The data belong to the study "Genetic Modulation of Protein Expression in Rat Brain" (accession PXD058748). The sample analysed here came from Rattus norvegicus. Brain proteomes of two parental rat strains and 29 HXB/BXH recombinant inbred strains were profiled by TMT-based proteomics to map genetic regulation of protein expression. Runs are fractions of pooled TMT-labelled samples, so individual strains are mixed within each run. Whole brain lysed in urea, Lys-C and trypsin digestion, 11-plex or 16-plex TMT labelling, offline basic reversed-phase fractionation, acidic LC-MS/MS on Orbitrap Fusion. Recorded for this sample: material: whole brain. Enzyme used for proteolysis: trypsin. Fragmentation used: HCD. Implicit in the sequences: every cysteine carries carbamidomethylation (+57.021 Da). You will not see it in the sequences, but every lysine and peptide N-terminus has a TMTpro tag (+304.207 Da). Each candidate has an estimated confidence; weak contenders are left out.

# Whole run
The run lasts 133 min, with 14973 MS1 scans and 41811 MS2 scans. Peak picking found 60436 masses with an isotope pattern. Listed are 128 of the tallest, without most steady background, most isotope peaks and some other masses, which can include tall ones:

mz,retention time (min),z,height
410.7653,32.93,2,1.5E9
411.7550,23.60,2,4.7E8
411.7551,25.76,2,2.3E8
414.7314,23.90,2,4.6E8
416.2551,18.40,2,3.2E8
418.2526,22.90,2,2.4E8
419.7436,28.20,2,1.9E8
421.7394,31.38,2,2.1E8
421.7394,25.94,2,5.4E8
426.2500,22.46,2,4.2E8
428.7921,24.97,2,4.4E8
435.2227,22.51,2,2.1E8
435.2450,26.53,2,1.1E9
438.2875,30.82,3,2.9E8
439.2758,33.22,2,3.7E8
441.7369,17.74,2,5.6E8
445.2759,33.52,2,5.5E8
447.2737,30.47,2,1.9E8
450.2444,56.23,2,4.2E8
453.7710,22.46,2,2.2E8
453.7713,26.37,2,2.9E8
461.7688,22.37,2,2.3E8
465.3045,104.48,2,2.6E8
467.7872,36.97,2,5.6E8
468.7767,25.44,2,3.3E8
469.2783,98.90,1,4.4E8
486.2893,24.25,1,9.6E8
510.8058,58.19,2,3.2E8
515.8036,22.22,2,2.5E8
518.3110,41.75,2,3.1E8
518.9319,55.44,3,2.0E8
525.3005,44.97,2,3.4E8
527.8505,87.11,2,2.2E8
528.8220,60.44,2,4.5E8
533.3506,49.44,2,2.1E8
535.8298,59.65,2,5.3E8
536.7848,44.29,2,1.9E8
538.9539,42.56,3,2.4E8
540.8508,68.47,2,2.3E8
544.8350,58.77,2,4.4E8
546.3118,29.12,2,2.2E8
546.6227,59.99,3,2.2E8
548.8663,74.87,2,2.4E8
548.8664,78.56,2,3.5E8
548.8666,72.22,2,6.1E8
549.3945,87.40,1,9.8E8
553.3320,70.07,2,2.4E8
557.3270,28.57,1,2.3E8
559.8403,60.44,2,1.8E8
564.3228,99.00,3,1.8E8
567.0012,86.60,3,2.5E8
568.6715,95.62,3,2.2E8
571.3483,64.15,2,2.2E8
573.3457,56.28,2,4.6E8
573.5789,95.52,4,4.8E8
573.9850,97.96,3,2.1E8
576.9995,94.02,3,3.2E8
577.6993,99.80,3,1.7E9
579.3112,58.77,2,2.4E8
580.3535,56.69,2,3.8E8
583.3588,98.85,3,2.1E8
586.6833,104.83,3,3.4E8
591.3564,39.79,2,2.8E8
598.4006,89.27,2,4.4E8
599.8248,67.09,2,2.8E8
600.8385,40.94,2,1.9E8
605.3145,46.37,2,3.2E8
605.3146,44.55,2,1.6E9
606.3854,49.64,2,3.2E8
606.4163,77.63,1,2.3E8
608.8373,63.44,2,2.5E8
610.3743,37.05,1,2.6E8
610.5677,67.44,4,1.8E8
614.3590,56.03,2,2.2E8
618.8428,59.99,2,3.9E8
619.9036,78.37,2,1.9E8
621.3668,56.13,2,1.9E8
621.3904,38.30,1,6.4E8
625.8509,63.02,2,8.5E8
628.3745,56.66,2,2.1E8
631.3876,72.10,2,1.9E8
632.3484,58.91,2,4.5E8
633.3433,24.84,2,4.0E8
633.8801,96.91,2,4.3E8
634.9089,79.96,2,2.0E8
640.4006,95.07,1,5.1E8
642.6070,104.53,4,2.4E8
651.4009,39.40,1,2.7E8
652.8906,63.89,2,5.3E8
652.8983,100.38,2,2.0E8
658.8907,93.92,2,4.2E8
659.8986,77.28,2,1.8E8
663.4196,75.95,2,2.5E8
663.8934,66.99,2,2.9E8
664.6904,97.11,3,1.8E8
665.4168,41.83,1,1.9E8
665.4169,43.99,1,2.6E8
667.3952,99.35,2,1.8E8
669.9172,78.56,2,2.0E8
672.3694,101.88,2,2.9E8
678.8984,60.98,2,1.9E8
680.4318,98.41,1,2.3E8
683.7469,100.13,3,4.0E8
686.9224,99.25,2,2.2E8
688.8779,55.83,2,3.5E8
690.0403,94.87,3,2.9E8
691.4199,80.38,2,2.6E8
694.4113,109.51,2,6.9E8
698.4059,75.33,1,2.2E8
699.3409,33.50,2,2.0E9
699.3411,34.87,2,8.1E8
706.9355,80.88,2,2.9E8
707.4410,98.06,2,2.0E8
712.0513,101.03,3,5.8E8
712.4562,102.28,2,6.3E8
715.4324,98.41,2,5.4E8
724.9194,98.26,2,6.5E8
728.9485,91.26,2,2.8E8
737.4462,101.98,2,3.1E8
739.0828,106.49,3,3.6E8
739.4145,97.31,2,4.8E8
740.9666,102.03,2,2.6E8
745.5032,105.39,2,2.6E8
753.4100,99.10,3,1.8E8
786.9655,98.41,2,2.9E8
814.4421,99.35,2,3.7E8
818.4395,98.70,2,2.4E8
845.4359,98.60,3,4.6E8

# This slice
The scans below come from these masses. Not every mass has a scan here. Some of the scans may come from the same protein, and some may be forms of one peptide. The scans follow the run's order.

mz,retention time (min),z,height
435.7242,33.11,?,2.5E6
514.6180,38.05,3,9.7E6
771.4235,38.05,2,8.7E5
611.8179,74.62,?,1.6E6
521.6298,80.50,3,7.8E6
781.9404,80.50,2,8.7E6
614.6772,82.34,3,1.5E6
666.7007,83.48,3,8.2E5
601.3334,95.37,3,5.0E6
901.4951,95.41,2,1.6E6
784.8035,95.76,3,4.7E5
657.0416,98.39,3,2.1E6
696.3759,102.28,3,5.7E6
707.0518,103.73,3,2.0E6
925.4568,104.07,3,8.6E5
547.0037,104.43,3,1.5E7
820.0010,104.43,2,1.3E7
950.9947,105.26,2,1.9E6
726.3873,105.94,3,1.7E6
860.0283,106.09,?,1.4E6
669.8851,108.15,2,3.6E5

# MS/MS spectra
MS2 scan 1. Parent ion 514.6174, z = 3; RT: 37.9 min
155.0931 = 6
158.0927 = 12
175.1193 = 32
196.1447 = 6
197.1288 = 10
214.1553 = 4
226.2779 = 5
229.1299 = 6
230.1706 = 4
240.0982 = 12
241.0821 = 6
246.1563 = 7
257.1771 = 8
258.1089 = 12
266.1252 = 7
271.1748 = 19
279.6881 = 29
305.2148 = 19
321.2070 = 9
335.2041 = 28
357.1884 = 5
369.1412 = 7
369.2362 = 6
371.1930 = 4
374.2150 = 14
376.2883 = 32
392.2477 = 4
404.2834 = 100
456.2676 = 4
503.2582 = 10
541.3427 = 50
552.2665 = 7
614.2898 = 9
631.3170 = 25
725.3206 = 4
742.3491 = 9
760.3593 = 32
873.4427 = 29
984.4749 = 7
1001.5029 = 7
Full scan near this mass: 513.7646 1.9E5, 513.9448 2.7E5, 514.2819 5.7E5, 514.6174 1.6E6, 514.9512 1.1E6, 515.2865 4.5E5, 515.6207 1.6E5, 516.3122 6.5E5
Peak labels: [(158.0927, "y1-NH3"), (175.1193, "y1"), (229.1299, "y2-NH3"), (240.0982, "internal EQ-H2O"), (246.1563, "y2"), (258.1089, "internal EQ"), (266.1252, "internal HQ"), (271.1748, "b2²⁺"), (305.2148, "tag ion"), (335.2041, "b3²⁺"), (357.1884, "y3-NH3"), (371.1930, "internal QLE"), (374.2150, "y3"), (376.2883, "a1"), (404.2834, "b1"), (456.2676, "b5²⁺"), (503.2582, "y4"), (541.3427, "b2"), (614.2898, "y5-NH3"), (631.3170, "y5"), (742.3491, "y6-H2O"), (760.3593, "y6"), (873.4427, "y7"), (984.4749, "y8-NH3"), (1001.5029, "y8")]
What it could be:
* VHQLEQEQAR, probability 0.99

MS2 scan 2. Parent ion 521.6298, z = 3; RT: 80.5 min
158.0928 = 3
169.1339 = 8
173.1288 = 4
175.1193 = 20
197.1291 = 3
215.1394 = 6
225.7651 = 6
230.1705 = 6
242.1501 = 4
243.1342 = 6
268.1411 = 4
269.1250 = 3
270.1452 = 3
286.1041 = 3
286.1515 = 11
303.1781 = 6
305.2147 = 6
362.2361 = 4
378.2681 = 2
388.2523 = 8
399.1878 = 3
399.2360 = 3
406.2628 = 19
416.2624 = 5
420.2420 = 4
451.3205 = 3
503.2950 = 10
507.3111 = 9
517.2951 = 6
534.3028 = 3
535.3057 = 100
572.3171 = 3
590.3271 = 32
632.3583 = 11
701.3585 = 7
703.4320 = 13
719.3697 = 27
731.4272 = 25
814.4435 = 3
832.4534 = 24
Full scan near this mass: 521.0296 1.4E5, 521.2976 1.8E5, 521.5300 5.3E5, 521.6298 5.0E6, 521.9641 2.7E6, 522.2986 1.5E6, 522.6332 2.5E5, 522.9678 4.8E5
Peak labels: [(158.0928, "y1-NH3"), (169.1339, "internal PV-CO"), (175.1193, "y1"), (197.1291, "internal PV"), (215.1394, "internal LE-CO"), (242.1501, "internal LQ"), (243.1342, "internal LE"), (286.1515, "y2-NH3"), (303.1781, "y2"), (305.2147, "tag ion"), (378.2681, "a1"), (399.2360, "y3-NH3"), (406.2628, "b1"), (416.2624, "y3"), (503.2950, "y4"), (507.3111, "a2"), (517.2951, "b2-H2O"), (535.3057, "b2"), (572.3171, "y5-H2O"), (590.3271, "y5"), (632.3583, "b3"), (701.3585, "y6-H2O"), (703.4320, "a4"), (719.3697, "y6"), (731.4272, "b4"), (814.4435, "y7-H2O"), (832.4534, "y7")]
What it could be:
* TEPVLESSLQR, probability 0.99

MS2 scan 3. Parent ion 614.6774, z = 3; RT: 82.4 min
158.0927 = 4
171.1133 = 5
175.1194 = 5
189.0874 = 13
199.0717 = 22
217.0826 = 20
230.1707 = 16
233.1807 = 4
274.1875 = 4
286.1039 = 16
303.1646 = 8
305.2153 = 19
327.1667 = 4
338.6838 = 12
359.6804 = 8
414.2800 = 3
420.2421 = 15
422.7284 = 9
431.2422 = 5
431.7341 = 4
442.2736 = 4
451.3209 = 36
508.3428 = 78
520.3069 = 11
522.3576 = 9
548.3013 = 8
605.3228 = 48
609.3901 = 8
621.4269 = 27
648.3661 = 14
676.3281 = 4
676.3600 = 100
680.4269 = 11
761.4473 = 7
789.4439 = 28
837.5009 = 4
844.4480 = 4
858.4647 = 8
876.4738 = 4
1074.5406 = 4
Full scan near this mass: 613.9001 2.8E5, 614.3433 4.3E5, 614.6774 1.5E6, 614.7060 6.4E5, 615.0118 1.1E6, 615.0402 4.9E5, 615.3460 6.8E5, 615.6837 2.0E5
Peak labels: [(171.1133, "internal LG"), (189.0874, "internal SE-CO"), (199.0717, "internal SE-H2O"), (217.0826, "internal SE"), (305.2153, "tag ion"), (420.2421, "b1"), (451.3209, "y1"), (508.3428, "y2"), (520.3069, "a2"), (548.3013, "b2"), (605.3228, "b3"), (621.4269, "y3"), (648.3661, "a4"), (676.3600, "b4"), (761.4473, "a5"), (789.4439, "b5"), (837.5009, "y5"), (858.4647, "b6-H2O"), (876.4738, "b6"), (1074.5406, "b8-H2O")]
What it could be:
* DQGAISESELGK, probability 0.99

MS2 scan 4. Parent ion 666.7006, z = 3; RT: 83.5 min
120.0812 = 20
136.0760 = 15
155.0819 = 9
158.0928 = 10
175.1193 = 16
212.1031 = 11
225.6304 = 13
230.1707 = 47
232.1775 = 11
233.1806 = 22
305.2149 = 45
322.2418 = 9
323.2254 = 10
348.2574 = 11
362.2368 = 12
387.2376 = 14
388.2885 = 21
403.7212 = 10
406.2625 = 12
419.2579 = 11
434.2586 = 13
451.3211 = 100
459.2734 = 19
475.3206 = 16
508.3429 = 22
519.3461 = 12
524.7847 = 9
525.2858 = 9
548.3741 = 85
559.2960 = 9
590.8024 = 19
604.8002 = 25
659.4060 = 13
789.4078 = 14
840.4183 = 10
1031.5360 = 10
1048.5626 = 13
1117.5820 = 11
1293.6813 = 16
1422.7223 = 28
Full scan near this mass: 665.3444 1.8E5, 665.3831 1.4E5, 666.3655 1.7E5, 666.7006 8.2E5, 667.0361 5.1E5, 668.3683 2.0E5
Peak labels: [(305.2149, "tag ion"), (387.2376, "y4-NH3²⁺"), (403.7212, "b4²⁺"), (406.2625, "b1"), (451.3211, "y1"), (524.7847, "b6²⁺"), (525.2858, "b6²⁺ iso1"), (548.3741, "y2"), (604.8002, "b7²⁺"), (659.4060, "y3-H2O"), (789.4078, "b4-NH3"), (1031.5360, "b6-NH3"), (1048.5626, "b6")]
What it could be:
* TRDELECLEPK, probability 0.99

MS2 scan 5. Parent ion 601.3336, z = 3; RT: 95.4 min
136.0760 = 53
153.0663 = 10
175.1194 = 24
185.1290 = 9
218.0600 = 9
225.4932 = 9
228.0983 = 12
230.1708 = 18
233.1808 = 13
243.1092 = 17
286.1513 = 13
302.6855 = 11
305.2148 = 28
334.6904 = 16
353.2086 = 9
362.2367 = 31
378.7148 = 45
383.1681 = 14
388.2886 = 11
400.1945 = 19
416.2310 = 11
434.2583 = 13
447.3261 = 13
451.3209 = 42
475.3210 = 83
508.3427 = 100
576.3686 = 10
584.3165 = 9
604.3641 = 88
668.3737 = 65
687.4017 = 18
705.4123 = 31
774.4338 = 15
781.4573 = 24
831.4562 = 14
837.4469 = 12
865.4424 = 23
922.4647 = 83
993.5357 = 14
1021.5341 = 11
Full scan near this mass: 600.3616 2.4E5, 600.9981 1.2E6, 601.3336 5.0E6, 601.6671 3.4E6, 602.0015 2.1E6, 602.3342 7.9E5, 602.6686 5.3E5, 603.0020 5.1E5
Peak labels: [(218.0600, "internal CG"), (305.2148, "tag ion"), (334.6904, "y3²⁺"), (362.2367, "b1"), (447.3261, "a2"), (451.3209, "y1"), (475.3210, "b2"), (508.3427, "y2"), (576.3686, "a3"), (604.3641, "b3"), (668.3737, "y3"), (687.4017, "b4-H2O"), (705.4123, "b4"), (781.4573, "y4"), (837.4469, "a5"), (865.4424, "b5"), (922.4647, "b6"), (993.5357, "a7"), (1021.5341, "b7")]
What it could be:
* GIETCGVLCGK, probability 0.99

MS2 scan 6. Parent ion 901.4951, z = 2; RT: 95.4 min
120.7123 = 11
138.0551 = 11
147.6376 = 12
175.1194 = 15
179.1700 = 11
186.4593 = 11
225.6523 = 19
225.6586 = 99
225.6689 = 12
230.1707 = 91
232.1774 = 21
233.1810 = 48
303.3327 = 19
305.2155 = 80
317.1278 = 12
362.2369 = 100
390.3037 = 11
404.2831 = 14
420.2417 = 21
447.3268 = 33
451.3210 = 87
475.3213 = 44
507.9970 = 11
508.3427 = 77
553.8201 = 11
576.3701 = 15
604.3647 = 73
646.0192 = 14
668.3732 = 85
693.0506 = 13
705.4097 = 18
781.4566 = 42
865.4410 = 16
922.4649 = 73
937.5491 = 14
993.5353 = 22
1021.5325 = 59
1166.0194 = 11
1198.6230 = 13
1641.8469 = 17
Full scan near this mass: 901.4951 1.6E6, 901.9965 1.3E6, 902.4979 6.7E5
Same neutral mass as scan 5, in a different charge state and at about the same time. The peaks in common include that scan's b4, b5, b6, b7, y1, y2, y3 and y4.
Peak labels: [(305.2155, "tag ion"), (317.1278, "internal CGV"), (362.2369, "b1"), (447.3268, "a2"), (451.3210, "y1"), (475.3213, "b2"), (508.3427, "y2"), (576.3701, "a3"), (604.3647, "b3"), (668.3732, "y3"), (705.4097, "b4"), (781.4566, "y4"), (865.4410, "b5"), (922.4649, "b6"), (937.5491, "y6"), (993.5353, "a7"), (1021.5325, "b7"), (1198.6230, "y8")]
What it could be:
* GIETCGVLCGK, probability 0.99

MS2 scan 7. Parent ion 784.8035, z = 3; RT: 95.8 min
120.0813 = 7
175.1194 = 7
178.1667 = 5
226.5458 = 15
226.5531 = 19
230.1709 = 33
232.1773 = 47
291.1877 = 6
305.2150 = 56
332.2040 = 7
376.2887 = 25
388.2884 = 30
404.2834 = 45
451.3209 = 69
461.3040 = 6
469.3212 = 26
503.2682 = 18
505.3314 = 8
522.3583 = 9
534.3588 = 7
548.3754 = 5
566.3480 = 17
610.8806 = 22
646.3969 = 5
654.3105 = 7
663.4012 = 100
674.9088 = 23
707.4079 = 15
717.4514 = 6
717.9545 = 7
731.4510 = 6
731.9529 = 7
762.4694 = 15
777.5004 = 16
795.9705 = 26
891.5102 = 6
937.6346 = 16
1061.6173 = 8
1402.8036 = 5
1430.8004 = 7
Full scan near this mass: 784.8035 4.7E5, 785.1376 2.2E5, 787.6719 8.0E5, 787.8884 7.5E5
Peak labels: [(305.2150, "tag ion"), (332.2040, "y3²⁺"), (376.2887, "a1"), (404.2834, "b1"), (451.3209, "y1"), (469.3212, "b3²⁺"), (505.3314, "b2"), (534.3588, "internal TK"), (566.3480, "y2"), (610.8806, "b6²⁺"), (646.3969, "b7²⁺"), (663.4012, "y3"), (674.9088, "b8²⁺"), (731.4510, "b9²⁺"), (731.9529, "b9²⁺ iso1"), (762.4694, "y4"), (795.9705, "b10²⁺"), (891.5102, "y5"), (937.6346, "b3"), (1061.6173, "y7")]
What it could be:
* VTKPGEAGIEVPDK, probability 0.99

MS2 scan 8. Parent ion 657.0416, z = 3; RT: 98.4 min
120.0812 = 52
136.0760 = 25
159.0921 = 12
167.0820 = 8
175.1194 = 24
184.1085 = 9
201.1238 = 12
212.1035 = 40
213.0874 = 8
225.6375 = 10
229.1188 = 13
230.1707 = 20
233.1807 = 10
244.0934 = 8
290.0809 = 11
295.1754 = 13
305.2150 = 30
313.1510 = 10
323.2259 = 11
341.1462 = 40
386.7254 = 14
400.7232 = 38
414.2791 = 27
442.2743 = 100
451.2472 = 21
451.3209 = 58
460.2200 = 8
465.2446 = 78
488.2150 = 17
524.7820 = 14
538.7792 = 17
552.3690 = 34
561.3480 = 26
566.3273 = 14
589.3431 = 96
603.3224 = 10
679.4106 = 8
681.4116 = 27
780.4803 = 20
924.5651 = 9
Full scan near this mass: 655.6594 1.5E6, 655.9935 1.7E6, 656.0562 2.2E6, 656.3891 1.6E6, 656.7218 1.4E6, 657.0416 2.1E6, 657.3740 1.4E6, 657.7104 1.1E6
Peak labels: [(120.0812, "immonium F"), (184.1085, "internal PN-CO"), (201.1238, "internal VE-CO"), (212.1035, "internal PN"), (229.1188, "internal VE"), (244.0934, "internal NE"), (295.1754, "b2²⁺"), (305.2150, "tag ion"), (341.1462, "internal PNE"), (400.7232, "b4²⁺"), (414.2791, "a1"), (442.2743, "b1"), (451.3209, "y1"), (465.2446, "b5²⁺"), (488.2150, "internal FPNE"), (538.7792, "b6²⁺"), (552.3690, "y2"), (561.3480, "a2"), (589.3431, "b2"), (681.4116, "y3"), (780.4803, "y4")]
What it could be:
* HFPNEFIVETK, probability 0.99

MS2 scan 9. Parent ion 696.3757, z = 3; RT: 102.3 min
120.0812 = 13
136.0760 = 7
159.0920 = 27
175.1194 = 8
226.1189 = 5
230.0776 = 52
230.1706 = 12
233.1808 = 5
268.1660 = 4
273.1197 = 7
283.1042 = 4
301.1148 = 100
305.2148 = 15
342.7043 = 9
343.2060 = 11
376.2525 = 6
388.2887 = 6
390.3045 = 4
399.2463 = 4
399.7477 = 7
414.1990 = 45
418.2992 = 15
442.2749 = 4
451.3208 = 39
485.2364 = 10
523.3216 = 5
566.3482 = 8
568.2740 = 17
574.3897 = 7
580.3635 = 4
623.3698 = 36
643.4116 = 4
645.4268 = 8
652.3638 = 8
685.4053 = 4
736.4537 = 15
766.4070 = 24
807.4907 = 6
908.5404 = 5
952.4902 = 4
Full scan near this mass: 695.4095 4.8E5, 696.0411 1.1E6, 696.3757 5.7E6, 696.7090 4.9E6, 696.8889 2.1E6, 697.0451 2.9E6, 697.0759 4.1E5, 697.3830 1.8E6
Peak labels: [(120.0812, "immonium F"), (159.0920, "immonium W"), (305.2148, "tag ion"), (376.2525, "b1"), (451.3208, "y1"), (523.3216, "b2"), (580.3635, "y2"), (652.3638, "b3"), (766.4070, "b4"), (952.4902, "b5")]
What it could be:
* AFENWLGQEQEK, probability 0.99

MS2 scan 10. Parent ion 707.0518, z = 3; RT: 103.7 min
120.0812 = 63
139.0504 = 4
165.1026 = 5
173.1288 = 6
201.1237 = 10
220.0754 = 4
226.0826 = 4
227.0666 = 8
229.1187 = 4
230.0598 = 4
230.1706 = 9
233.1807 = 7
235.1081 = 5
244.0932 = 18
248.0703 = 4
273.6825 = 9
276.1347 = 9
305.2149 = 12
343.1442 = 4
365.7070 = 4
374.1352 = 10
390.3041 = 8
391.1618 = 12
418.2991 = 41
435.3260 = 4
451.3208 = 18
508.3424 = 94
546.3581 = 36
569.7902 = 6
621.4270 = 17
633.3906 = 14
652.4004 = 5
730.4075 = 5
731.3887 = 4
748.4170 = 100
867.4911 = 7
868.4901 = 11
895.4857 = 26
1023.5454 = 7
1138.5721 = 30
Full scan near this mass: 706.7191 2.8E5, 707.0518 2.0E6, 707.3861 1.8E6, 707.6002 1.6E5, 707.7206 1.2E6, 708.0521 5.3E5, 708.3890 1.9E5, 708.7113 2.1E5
Peak labels: [(120.0812, "immonium F"), (173.1288, "internal SI-CO"), (201.1237, "internal SI"), (220.0754, "internal CS-CO"), (229.1187, "internal DL"), (230.0598, "internal CS-H2O"), (244.0932, "internal QD"), (248.0703, "internal CS"), (276.1347, "internal FQ"), (305.2149, "tag ion"), (390.3041, "a1"), (391.1618, "internal DFQ"), (418.2991, "b1"), (451.3208, "y1"), (508.3424, "y2"), (546.3581, "b2"), (621.4270, "y3"), (633.3906, "b3"), (730.4075, "b4-H2O"), (731.3887, "b4-NH3"), (748.4170, "b4"), (867.4911, "a5"), (868.4901, "y5"), (895.4857, "b5"), (1023.5454, "b6"), (1138.5721, "b7")]
What it could be:
* LQSDFQDLCSIGK, probability 0.99

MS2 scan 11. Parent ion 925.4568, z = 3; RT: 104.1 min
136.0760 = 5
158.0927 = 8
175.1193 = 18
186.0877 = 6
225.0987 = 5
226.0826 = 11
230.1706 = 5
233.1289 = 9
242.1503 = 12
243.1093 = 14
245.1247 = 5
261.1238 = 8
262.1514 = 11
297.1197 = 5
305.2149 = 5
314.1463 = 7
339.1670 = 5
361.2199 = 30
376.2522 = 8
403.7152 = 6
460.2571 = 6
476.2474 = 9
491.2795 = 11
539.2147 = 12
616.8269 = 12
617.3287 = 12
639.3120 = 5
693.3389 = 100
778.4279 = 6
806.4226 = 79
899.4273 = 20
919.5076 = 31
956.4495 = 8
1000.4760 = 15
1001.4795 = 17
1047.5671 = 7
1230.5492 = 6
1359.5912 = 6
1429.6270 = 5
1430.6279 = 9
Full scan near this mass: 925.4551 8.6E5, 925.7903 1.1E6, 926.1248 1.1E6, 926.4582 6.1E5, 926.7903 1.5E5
Peak labels: [(136.0760, "immonium Y"), (158.0927, "y1-NH3"), (175.1193, "y1"), (186.0877, "internal NA"), (233.1289, "internal PY-CO"), (242.1503, "internal LQ"), (243.1093, "internal QN"), (245.1247, "y2-NH3"), (261.1238, "internal PY"), (262.1514, "y2"), (305.2149, "tag ion"), (314.1463, "internal QNA"), (361.2199, "y3"), (376.2522, "b1"), (476.2474, "y4"), (491.2795, "b2"), (539.2147, "internal PYYD"), (639.3120, "y5"), (693.3389, "b4"), (778.4279, "a5"), (806.4226, "b5"), (899.4273, "y7"), (919.5076, "b6"), (1000.4760, "y8"), (1001.4795, "y8 iso1"), (1047.5671, "b7"), (1429.6270, "y12")]
What it could be:
* ADSDILQNALAENDTPYYDVSR, probability 0.99

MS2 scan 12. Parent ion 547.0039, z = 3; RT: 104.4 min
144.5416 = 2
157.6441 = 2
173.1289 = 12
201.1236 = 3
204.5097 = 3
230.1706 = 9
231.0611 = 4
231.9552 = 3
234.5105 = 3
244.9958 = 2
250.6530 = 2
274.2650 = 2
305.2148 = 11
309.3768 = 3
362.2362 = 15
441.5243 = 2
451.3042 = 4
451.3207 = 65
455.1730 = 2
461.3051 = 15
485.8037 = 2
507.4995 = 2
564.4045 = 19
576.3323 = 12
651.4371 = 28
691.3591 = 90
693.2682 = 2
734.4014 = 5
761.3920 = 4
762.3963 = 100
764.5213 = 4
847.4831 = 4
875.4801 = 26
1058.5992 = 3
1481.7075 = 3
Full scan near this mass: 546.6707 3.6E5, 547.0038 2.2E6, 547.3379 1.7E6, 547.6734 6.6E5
Peak labels: [(173.1289, "internal LS-CO"), (201.1236, "internal LS"), (231.0611, "internal DD"), (305.2148, "tag ion"), (362.2362, "b1"), (451.3207, "y1"), (461.3051, "b2"), (564.4045, "y2"), (576.3323, "b3"), (651.4371, "y3"), (691.3591, "b4"), (734.4014, "a5"), (762.3963, "b5"), (764.5213, "y4"), (847.4831, "a6"), (875.4801, "b6")]
What it could be:
* GVDDALLSLK, probability 0.99

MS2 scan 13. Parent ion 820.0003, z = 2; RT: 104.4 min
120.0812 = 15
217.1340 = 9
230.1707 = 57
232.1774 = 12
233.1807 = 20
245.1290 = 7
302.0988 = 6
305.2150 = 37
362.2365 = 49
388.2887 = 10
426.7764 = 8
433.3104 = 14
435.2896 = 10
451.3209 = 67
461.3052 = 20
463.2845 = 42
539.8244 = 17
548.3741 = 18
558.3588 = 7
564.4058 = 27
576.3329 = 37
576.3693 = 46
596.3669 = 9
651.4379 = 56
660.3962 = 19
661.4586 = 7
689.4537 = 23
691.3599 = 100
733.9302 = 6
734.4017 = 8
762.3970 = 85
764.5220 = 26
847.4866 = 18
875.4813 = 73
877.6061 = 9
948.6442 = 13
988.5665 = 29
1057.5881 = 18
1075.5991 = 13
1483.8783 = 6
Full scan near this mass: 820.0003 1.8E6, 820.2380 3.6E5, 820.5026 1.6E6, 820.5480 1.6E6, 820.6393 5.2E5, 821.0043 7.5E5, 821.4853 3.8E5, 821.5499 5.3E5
Same neutral mass as scan 12, in a different charge state and at about the same time. The peaks in common include scan 12's b3, b4, b5, b6, y1, y2, y3 and y4.
Peak labels: [(302.0988, "internal DDA"), (305.2150, "tag ion"), (362.2365, "b1"), (433.3104, "a2"), (451.3209, "y1"), (461.3052, "b2"), (564.4058, "y2"), (576.3329, "b3"), (651.4379, "y3"), (691.3599, "b4"), (734.4017, "a5"), (762.3970, "b5"), (764.5220, "y4"), (847.4866, "a6"), (875.4813, "b6"), (877.6061, "y5"), (948.6442, "y6"), (988.5665, "b7"), (1057.5881, "b8-H2O"), (1075.5991, "b8")]
What it could be:
* GVDDALLSLK, probability 0.99

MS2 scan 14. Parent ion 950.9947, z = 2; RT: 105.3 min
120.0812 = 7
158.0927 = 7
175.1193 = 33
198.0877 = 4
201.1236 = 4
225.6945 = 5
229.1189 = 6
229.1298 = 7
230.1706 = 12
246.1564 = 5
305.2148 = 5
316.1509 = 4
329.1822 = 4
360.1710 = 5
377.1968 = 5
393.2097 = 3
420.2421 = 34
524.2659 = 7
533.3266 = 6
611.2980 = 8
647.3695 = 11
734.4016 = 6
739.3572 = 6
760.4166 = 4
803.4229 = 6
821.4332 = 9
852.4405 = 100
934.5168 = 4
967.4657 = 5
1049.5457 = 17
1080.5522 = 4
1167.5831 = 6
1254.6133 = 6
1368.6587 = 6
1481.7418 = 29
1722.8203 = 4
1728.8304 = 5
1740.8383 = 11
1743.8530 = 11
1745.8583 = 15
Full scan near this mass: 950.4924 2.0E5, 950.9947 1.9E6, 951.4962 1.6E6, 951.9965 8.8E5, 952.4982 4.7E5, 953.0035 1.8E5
Peak labels: [(120.0812, "immonium F"), (158.0927, "y1-NH3"), (175.1193, "y1"), (201.1236, "internal SI"), (229.1189, "internal ID"), (229.1298, "y2-NH3"), (246.1564, "y2"), (305.2148, "tag ion"), (316.1509, "internal SID"), (329.1822, "internal LQS"), (360.1710, "y3-NH3"), (377.1968, "y3"), (420.2421, "b1"), (524.2659, "y4"), (533.3266, "b2"), (611.2980, "y5"), (647.3695, "b3"), (734.4016, "b4"), (739.3572, "y6"), (803.4229, "b5-H2O"), (821.4332, "b5"), (852.4405, "y7"), (934.5168, "b6"), (967.4657, "y8"), (1049.5457, "b7"), (1080.5522, "y9"), (1167.5831, "y10"), (1254.6133, "y11"), (1368.6587, "y12"), (1481.7418, "y13")]
What it could be:
* DLNSSIDLQSFMAR, probability 0.99

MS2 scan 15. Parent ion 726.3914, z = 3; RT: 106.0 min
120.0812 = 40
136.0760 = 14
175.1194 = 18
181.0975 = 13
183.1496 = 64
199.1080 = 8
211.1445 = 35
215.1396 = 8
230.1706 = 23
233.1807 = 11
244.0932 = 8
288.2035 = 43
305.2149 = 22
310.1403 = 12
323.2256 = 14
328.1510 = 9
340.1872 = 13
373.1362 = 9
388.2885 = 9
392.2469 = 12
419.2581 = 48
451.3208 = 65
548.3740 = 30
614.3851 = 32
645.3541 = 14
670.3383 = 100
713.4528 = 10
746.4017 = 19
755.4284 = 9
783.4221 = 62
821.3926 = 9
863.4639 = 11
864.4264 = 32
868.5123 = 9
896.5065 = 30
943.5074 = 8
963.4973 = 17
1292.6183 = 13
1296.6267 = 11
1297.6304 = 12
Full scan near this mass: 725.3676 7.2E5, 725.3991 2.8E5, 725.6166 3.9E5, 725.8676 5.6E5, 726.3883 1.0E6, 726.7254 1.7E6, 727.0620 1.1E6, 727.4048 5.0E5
Peak labels: [(120.0812, "immonium F"), (175.1194, "y1"), (288.2035, "y2"), (305.2149, "tag ion"), (310.1403, "internal PET-H2O"), (328.1510, "internal PET"), (419.2581, "b1"), (645.3541, "b3"), (746.4017, "b4"), (863.4639, "y7")]
What it could be:
* NPETPTELQFIEADLR, probability 0.90

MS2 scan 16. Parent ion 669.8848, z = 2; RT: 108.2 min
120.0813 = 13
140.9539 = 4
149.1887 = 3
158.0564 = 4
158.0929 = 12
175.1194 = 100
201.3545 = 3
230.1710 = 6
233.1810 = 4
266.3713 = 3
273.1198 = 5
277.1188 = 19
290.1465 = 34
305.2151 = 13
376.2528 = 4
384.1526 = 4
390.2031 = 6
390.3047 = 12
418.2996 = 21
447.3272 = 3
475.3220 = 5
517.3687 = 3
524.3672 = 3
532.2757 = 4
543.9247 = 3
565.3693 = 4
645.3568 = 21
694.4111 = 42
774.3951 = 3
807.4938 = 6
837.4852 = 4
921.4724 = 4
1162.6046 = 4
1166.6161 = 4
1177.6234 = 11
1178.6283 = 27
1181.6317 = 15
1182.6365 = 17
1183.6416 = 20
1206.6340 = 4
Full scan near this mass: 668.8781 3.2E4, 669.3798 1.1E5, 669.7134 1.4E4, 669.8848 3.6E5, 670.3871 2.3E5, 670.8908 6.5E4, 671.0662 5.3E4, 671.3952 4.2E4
Peak labels: [(120.0813, "immonium F"), (158.0929, "y1-NH3"), (175.1194, "y1"), (273.1198, "y2-NH3"), (277.1188, "internal FE"), (290.1465, "y2"), (305.2151, "tag ion"), (390.2031, "internal FEI"), (390.3047, "a1"), (418.2996, "b1"), (532.2757, "y4"), (565.3693, "b2"), (645.3568, "y5"), (694.4111, "b3"), (774.3951, "y6"), (807.4938, "b4"), (921.4724, "y7")]
What it could be:
* LFEILEDR, probability 0.99

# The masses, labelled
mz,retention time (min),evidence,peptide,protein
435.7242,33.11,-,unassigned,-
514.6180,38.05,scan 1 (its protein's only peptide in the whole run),VHQLEQEQAR,Bsdc1 (rests on one peptide)
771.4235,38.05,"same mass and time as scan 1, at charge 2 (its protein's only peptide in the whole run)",VHQLEQEQAR,Bsdc1 (rests on one peptide)
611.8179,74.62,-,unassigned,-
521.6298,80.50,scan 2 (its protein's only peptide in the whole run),TEPVLESSLQR,Tnik (rests on one peptide)
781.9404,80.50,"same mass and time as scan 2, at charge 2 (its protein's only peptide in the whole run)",TEPVLESSLQR,Tnik (rests on one peptide)
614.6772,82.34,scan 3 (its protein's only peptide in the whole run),DQGAISESELGK,Nasp (rests on one peptide)
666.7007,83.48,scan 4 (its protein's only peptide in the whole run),TRDELECLEPK,Lzts1 (rests on one peptide)
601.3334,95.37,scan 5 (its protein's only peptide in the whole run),GIETCGVLCGK,Stambp (rests on one peptide)
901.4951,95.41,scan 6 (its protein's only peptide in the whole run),GIETCGVLCGK,Stambp (rests on one peptide)
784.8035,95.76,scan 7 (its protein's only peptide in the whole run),VTKPGEAGIEVPDK,Prx (rests on one peptide)
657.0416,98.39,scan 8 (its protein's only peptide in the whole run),HFPNEFIVETK,Itm2a (rests on one peptide)
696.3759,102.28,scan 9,AFENWLGQEQEK,Syne1
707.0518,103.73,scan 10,LQSDFQDLCSIGK,Syne1
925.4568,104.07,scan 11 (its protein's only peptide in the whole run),ADSDILQNALAENDTPYYDVSR,Vip (rests on one peptide)
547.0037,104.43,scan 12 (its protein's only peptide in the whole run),GVDDALLSLK,Grin2b (rests on one peptide)
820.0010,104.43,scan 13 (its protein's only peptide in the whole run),GVDDALLSLK,Grin2b (rests on one peptide)
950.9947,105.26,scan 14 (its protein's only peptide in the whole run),DLNSSIDLQSFMAR,Syngap1 (or a close relative) (rests on one peptide)
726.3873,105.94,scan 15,NPETPTELQFIEADLR,Syne1
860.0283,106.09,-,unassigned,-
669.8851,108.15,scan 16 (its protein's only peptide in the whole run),LFEILEDR,Trim36 (rests on one peptide)

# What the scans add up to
- Scans 9, 10 and 15: 3 peptides of Spectrin repeat containing nuclear envelope protein 1 (Syne1, A0ABK0LEP2). These scans cover residues 2255-2270, 3491-3502 and 3887-3899 of its 8820 residues.